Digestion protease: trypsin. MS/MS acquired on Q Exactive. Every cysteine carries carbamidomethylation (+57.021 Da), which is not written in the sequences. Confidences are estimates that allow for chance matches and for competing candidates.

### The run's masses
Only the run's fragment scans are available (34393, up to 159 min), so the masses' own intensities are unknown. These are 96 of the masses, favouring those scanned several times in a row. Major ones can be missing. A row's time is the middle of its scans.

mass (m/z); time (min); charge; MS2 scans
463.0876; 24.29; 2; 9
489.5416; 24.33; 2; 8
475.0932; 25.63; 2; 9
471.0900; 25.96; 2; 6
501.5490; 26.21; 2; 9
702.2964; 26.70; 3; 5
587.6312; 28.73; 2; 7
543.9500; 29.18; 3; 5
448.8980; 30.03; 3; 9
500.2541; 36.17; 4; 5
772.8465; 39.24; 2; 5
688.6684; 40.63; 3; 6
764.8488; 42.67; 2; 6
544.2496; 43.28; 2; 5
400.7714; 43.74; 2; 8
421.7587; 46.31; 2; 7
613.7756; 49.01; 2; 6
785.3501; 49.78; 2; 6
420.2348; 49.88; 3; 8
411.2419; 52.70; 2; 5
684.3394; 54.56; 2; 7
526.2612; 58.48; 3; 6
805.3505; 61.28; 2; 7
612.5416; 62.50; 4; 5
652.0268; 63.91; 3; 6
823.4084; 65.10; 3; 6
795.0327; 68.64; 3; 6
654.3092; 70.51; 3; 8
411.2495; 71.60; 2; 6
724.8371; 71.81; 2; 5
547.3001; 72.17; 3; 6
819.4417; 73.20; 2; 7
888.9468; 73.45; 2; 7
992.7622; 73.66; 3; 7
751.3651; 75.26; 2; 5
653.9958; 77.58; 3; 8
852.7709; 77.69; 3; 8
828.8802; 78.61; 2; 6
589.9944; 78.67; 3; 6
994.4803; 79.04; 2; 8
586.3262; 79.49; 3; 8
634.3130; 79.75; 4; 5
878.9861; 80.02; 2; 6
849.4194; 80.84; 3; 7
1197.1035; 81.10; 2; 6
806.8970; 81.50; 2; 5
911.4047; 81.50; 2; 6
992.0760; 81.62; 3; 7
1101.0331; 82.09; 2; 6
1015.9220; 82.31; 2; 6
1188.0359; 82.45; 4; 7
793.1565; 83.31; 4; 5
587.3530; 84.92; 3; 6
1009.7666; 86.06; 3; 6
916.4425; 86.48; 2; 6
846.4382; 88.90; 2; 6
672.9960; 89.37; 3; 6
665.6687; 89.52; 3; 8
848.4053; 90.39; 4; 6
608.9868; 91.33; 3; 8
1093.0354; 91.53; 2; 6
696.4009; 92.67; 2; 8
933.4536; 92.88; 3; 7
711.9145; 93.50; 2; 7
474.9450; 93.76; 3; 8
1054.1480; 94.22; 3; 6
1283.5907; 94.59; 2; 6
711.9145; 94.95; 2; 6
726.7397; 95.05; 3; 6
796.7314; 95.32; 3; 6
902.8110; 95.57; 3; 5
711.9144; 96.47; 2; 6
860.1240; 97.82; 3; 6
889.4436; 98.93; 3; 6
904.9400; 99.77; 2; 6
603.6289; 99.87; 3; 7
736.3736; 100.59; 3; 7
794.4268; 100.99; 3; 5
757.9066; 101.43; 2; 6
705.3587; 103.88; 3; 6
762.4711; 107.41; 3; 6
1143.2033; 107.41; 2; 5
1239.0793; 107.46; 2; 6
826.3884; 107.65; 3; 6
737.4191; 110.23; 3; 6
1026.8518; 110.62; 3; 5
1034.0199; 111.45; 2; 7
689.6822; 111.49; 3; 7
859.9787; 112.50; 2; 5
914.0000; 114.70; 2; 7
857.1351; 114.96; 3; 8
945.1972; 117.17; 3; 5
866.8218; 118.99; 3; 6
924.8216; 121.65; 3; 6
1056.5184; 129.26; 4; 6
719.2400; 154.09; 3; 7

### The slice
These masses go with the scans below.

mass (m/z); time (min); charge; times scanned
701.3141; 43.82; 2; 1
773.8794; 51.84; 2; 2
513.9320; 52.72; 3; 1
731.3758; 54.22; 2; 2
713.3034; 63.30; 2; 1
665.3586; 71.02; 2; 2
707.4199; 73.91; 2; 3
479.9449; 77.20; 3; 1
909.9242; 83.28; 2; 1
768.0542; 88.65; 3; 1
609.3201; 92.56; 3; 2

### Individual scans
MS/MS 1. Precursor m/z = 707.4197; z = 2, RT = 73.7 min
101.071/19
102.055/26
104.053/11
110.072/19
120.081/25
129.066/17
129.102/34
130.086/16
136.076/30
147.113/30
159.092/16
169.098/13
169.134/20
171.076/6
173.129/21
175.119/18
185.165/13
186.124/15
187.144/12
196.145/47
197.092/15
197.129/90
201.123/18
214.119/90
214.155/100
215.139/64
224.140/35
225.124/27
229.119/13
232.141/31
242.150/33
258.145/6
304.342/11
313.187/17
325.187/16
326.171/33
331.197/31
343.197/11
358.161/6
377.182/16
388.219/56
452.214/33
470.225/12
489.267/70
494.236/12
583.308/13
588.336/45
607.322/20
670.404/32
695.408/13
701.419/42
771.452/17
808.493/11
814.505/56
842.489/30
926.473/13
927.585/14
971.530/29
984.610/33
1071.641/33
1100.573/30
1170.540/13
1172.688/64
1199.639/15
Sequence: QLTSGLLLVTGPSK
Estimated probability: 99%
Runners-up: none close
Peak identities: 147.113 y1 | 331.197 y3 | 388.219 y4 | 489.267 y5 | 588.336 y6 | 701.419 y7 | 814.505 y8 | 927.585 y9 | 984.610 y10 | 1071.641 y11 | 1172.688 y12 | 242.150 b2 | 343.197 b3 | 129.102 y1-18 | 130.086 y1-17 | 313.187 y3-18 | 224.140 b2-18 | 225.124 b2-17 | 325.187 b3-18 | 326.171 b3-17 | 470.225 b5-17 | 583.308 b6-17 | 695.408 b7-18 | 808.493 b8-18 | 101.071 a1 | 214.155 a2 | 173.129 internal VT-28 | 187.144 internal LT-28 | 197.129 internal LT-18 | 201.123 internal VT | 215.139 internal LT | 258.145 internal SGL

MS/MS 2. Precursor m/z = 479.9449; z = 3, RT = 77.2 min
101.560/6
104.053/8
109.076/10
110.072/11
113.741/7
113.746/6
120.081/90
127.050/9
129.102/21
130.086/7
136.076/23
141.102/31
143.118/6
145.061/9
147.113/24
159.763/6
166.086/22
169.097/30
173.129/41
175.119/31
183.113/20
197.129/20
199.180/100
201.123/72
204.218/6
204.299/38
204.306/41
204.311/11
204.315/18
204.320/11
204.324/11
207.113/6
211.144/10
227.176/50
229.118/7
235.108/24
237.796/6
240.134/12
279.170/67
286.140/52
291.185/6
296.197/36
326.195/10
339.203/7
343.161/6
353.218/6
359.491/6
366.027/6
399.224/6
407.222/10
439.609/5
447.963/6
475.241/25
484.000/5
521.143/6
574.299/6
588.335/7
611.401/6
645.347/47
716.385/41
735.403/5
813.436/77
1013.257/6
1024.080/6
Sequence: GDLIILPAGIYHR
Estimated probability: 99%
Runners-up: none close
Peak identities: 175.119 y1 | 475.241 y3 | 645.347 y5 | 716.385 y6 | 813.436 y7 | 407.222 y7^2 | 286.140 b3 | 399.224 b4 | 145.061 a2 | 339.203 internal LPAG | 110.072 immonium H | 136.076 immonium Y

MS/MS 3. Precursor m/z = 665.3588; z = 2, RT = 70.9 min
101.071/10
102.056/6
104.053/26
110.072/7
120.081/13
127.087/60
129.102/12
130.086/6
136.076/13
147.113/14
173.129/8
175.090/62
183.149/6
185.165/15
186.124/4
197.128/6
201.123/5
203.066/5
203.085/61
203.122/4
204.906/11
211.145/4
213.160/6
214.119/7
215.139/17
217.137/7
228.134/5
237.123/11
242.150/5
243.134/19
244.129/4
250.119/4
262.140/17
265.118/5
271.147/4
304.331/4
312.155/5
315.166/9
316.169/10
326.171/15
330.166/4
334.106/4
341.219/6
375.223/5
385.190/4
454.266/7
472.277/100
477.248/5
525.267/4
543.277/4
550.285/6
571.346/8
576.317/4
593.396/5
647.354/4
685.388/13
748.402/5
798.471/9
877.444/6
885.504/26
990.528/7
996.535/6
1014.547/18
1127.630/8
Sequence: AMLESINVPLDK
Estimated probability: 99%
Runners-up: none close
Peak identities: 147.113 y1 | 262.140 y2 | 375.223 y3 | 472.277 y4 | 571.346 y5 | 685.388 y6 | 798.471 y7 | 885.504 y8 | 1014.547 y9 | 1127.630 y10 | 203.085 b2 | 316.169 b3 | 129.102 y1-18 | 130.086 y1-17 | 244.129 y2-18 | 454.266 y4-18 | 996.535 y9-18 | 175.090 a2 | 173.129 internal SI-28 | 183.149 internal PL-28 | 186.124 internal NV-28 | 197.128 internal VP | 201.123 internal SI | 211.145 internal PL | 214.119 internal NV | 215.139 internal LE-28 | 228.134 internal IN | 243.134 internal LE | 312.155 internal LES-18 | 315.166 internal SIN | 326.171 internal PLD | 330.166 internal LES | 102.056 immonium E | 104.053 immonium M

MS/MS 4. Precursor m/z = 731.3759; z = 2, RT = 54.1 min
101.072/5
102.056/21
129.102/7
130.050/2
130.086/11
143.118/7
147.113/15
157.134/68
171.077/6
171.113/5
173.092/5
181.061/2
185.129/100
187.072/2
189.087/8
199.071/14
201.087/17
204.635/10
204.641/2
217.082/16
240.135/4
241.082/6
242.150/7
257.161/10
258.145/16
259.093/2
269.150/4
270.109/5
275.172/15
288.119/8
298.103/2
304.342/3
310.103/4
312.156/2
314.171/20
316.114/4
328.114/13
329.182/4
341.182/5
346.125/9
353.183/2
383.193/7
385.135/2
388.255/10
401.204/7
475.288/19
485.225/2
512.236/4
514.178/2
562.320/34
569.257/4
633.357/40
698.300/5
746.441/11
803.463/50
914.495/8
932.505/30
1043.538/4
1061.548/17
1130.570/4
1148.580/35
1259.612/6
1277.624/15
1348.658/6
Sequence: LAESEEGLASSLQK
Estimated probability: 99%
Runners-up: none close
Peak identities: 147.113 y1 | 275.172 y2 | 388.255 y3 | 475.288 y4 | 562.320 y5 | 633.357 y6 | 746.441 y7 | 803.463 y8 | 932.505 y9 | 1061.548 y10 | 1148.580 y11 | 1277.624 y12 | 1348.658 y13 | 185.129 b2 | 314.171 b3 | 401.204 b4 | 129.102 y1-18 | 130.086 y1-17 | 257.161 y2-18 | 258.145 y2-17 | 914.495 y9-18 | 1043.538 y10-18 | 1130.570 y11-18 | 1259.612 y12-18 | 383.193 b4-18 | 512.236 b5-18 | 698.300 b7-18 | 157.134 a2 | 143.118 internal GL-28 | 171.113 internal GL | 173.092 internal AE-28 | 187.072 internal EG | 189.087 internal ES-28 | 199.071 internal ES-18 | 201.087 internal AE | 217.082 internal ES | 241.082 internal EE-18 | 242.150 internal LQ | 259.093 internal EE | 270.109 internal AES-18 | 288.119 internal AES | 298.103 internal EEG-18 | 316.114 internal EEG | 328.114 internal ESE-18 | 329.182 internal SLQ | 346.125 internal ESE | 101.072 immonium Q | 102.056 immonium E

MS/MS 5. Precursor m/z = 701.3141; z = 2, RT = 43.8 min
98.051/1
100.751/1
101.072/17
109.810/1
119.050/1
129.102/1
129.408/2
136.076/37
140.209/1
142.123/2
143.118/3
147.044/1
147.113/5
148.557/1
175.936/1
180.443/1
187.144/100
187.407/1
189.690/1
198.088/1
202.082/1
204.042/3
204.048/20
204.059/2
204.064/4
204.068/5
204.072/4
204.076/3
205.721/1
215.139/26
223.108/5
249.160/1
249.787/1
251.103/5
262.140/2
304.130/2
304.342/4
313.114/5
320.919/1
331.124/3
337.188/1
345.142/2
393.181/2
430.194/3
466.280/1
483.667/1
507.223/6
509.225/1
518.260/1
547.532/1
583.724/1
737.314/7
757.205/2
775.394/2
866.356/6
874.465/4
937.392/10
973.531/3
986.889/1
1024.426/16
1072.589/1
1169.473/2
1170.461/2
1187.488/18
Sequence: TIYSAETENMDK
Estimated probability: 99%
Runners-up: none close
Peak identities: 147.113 y1 | 262.140 y2 | 393.181 y3 | 507.223 y4 | 737.314 y6 | 866.356 y7 | 937.392 y8 | 1024.426 y9 | 1187.488 y10 | 215.139 b2 | 129.102 y1-18 | 1169.473 y10-18 | 1170.461 y10-17 | 518.260 b5-18 | 187.144 a2 | 223.108 internal YS-28 | 251.103 internal YS | 345.142 internal TEN | 136.076 immonium Y

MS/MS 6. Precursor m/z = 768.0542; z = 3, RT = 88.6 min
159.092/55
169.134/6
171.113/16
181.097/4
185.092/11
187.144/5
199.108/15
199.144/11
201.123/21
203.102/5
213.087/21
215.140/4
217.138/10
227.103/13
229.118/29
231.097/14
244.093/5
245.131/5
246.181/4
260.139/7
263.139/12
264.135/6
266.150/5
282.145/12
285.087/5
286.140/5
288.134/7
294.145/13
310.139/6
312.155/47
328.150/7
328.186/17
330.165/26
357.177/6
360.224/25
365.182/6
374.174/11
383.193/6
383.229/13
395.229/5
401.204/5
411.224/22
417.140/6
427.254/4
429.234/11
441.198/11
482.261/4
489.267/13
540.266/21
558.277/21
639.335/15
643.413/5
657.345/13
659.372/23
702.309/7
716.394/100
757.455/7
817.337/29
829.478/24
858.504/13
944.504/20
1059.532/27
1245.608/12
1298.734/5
Sequence: ETVVEVPTTTWDDIGGLENVK
Estimated probability: 99%
Runners-up: none close
Peak identities: 246.181 y2 | 360.224 y3 | 489.267 y4 | 659.372 y6 | 716.394 y7 | 829.478 y8 | 944.504 y9 | 1059.532 y10 | 1245.608 y11 | 231.097 b2 | 330.165 b3 | 429.234 b4 | 558.277 b5 | 657.345 b6 | 213.087 b2-18 | 312.155 b3-18 | 411.224 b4-18 | 540.266 b5-18 | 639.335 b6-18 | 203.102 a2 | 171.113 internal IG | 181.097 internal PT-18 | 199.108 internal PT | 199.144 internal VV | 201.123 internal TV | 229.118 internal VE | 244.093 internal EN | 260.139 internal TW-28 | 286.140 internal DIG | 288.134 internal TW | 328.186 internal VVE | 357.177 internal LEN | 401.204 internal PTTT | 417.140 internal WDD | 427.254 internal VVEV | 702.309 internal PTTTWD | 159.092 immonium W

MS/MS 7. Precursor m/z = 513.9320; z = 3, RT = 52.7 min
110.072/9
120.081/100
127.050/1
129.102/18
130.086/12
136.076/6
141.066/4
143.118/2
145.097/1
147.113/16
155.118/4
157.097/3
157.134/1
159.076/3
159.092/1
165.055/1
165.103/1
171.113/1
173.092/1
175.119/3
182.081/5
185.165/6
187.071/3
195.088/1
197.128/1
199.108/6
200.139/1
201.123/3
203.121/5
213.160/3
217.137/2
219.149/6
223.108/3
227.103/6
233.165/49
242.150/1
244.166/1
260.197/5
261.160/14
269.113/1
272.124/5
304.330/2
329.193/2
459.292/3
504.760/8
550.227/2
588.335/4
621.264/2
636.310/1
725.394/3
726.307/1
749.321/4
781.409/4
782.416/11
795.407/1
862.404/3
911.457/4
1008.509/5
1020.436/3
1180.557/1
Sequence: FLVGDPEGHEAQIK
Estimated probability: 99%
Runners-up: none close
Peak identities: 147.113 y1 | 260.197 y2 | 459.292 y4 | 588.335 y5 | 725.394 y6 | 782.416 y7 | 911.457 y8 | 1008.509 y9 | 504.760 y9^2 | 1180.557 y11 | 261.160 b2 | 129.102 y1-18 | 130.086 y1-17 | 233.165 a2 | 157.097 internal VG | 159.076 internal EG-28 | 185.165 internal LV-28 | 187.071 internal EG | 195.088 internal GH | 199.108 internal PE-28 | 213.160 internal LV | 227.103 internal PE | 242.150 internal QI | 272.124 internal VGD | 550.227 internal PEGHE | 621.264 internal PEGHEA | 110.072 immonium H | 120.081 immonium F

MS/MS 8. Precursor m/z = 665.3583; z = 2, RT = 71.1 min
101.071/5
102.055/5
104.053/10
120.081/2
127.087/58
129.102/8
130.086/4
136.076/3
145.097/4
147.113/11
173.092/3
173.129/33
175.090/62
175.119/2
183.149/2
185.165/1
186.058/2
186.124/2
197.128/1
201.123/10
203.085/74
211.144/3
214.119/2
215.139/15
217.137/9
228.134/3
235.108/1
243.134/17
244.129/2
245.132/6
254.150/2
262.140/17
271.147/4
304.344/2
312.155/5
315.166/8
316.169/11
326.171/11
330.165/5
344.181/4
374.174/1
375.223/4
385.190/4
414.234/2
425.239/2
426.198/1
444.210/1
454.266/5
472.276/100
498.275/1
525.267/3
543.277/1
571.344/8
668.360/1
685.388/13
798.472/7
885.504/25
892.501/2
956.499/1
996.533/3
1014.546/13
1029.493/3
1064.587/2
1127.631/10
The same precursor as scan 3 and at about the same time. The peaks in common include that scan's y3, y4, y5, y6, y7, y8, y9 and y10.
Sequence: AMLESINVPLDK
Estimated probability: 99%
Runners-up: none close
Peak identities: 147.113 y1 | 262.140 y2 | 375.223 y3 | 472.276 y4 | 571.344 y5 | 685.388 y6 | 798.472 y7 | 885.504 y8 | 1014.546 y9 | 1127.631 y10 | 203.085 b2 | 316.169 b3 | 129.102 y1-18 | 130.086 y1-17 | 244.129 y2-18 | 454.266 y4-18 | 668.360 y6-17 | 996.533 y9-18 | 175.090 a2 | 173.129 internal SI-28 | 183.149 internal PL-28 | 186.124 internal NV-28 | 197.128 internal VP | 201.123 internal SI | 211.144 internal PL | 214.119 internal NV | 215.139 internal LE-28 | 217.137 internal ML-28 | 228.134 internal IN | 243.134 internal LE | 245.132 internal ML | 312.155 internal LES-18 | 315.166 internal SIN | 326.171 internal PLD | 330.165 internal LES | 374.174 internal MLE | 414.234 internal SINV | 425.239 internal VPLD | 444.210 internal ESIN | 102.055 immonium E | 104.053 immonium M

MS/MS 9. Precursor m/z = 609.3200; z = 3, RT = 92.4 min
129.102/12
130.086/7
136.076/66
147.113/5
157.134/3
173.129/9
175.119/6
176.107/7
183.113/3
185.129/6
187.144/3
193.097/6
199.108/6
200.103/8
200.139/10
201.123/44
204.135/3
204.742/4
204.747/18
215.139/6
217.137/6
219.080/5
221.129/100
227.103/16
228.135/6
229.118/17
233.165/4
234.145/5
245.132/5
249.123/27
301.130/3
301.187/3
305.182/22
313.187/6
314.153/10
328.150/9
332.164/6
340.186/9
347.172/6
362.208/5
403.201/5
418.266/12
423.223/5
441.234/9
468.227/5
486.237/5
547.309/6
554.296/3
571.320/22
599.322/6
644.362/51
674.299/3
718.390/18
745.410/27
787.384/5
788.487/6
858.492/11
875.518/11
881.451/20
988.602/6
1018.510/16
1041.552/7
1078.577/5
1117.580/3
Sequence: ISMLATMGYITPEITGK
Estimated probability: 60%
Runners-up: IAM(+15.99)LATMGYITPEITGK (confidence 35%)
The evidence is split between these peptides.
Peak identities (top candidate): 147.113 y1 | 204.135 y2 | 305.182 y3 | 418.266 y4 | 547.309 y5 | 644.362 y6 | 745.410 y7 | 858.492 y8 | 1078.577 y10 | 201.123 b2 | 332.164 b3 | 129.102 y1-18 | 130.086 y1-17 | 183.113 b2-18 | 314.153 b3-18 | 599.322 b6-18 | 787.384 b8-18 | 173.129 a2 | 328.150 internal TPE | 340.186 internal PEI | 403.201 internal SMLA | 441.234 internal ITPE | 136.076 immonium Y

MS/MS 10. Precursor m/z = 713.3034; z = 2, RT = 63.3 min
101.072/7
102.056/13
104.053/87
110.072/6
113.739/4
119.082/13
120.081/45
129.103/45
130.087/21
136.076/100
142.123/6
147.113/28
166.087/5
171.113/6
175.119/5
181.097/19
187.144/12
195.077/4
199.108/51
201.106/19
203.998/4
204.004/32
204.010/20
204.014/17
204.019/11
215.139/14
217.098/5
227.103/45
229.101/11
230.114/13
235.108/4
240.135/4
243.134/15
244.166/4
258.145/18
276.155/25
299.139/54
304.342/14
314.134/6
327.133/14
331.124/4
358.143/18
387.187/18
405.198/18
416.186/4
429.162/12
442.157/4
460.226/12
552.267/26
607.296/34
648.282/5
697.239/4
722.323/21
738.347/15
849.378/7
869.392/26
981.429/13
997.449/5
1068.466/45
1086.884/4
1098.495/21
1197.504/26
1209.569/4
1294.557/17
Sequence: MPESDQWFEEK
Estimated probability: 99%
Runners-up: none close
Peak identities: 147.113 y1 | 276.155 y2 | 405.198 y3 | 552.267 y4 | 738.347 y5 | 981.429 y7 | 1068.466 y8 | 1197.504 y9 | 1294.557 y10 | 229.101 b2 | 358.143 b3 | 129.103 y1-18 | 130.087 y1-17 | 258.145 y2-18 | 387.187 y3-18 | 849.378 y6-17 | 201.106 a2 | 314.134 internal PES | 331.124 internal SDQ | 429.162 internal PESD | 101.072 immonium Q | 102.056 immonium E | 104.053 immonium M | 120.081 immonium F

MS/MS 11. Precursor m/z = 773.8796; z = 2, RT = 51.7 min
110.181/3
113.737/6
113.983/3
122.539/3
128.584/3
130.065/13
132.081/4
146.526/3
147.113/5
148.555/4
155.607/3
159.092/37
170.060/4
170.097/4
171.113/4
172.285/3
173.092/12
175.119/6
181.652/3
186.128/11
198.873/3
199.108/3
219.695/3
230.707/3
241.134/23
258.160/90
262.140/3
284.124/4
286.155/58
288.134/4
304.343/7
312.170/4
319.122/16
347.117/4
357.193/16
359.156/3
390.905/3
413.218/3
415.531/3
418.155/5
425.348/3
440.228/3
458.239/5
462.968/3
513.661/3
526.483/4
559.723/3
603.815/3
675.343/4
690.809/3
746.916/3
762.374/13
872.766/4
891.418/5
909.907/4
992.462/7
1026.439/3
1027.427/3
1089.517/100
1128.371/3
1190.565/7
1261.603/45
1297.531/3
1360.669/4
Sequence: no peptide assigned

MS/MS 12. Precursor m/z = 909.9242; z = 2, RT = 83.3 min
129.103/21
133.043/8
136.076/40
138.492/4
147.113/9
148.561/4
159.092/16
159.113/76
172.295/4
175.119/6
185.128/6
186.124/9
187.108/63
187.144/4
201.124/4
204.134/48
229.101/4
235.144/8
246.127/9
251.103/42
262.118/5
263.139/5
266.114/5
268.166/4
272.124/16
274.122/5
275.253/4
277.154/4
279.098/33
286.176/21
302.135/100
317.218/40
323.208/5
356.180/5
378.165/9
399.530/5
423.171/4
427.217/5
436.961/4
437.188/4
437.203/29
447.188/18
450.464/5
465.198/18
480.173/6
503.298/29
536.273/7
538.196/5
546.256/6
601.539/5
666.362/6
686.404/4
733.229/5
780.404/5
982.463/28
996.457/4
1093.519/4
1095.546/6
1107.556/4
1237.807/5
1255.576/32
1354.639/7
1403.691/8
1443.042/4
Sequence: SVDYVCISDNYWLGK
Estimated probability: 99%
Runners-up: none close
Peak identities: 147.113 y1 | 204.134 y2 | 317.218 y3 | 503.298 y4 | 666.362 y5 | 780.404 y6 | 982.463 y8 | 1095.546 y9 | 1255.576 y10 | 1354.639 y11 | 187.108 b2 | 302.135 b3 | 465.198 b4 | 129.103 y1-18 | 186.124 y2-18 | 447.188 b4-18 | 546.256 b5-18 | 159.113 a2 | 437.203 a4 | 201.124 internal IS | 235.144 internal YV-28 | 246.127 internal CI-28 | 251.103 internal DY-28 | 263.139 internal YV | 274.122 internal CI | 279.098 internal DY | 378.165 internal VDY | 423.171 internal YVC | 480.173 internal SDNY | 538.196 internal DYVC | 133.043 immonium C(cam) | 136.076 immonium Y | 159.092 immonium W

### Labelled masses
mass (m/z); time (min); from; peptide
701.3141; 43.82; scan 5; TIYSAETENMDK
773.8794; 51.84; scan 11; not assigned
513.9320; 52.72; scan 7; FLVGDPEGHEAQIK
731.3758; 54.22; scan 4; LAESEEGLASSLQK
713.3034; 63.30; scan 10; MPESDQWFEEK
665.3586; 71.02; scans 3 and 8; AMLESINVPLDK
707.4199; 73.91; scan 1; QLTSGLLLVTGPSK
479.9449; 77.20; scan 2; GDLIILPAGIYHR
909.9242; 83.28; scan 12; SVDYVCISDNYWLGK
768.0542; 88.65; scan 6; ETVVEVPTTTWDDIGGLENVK
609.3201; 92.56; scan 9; ISMLATMGYITPEITGK (uncertain)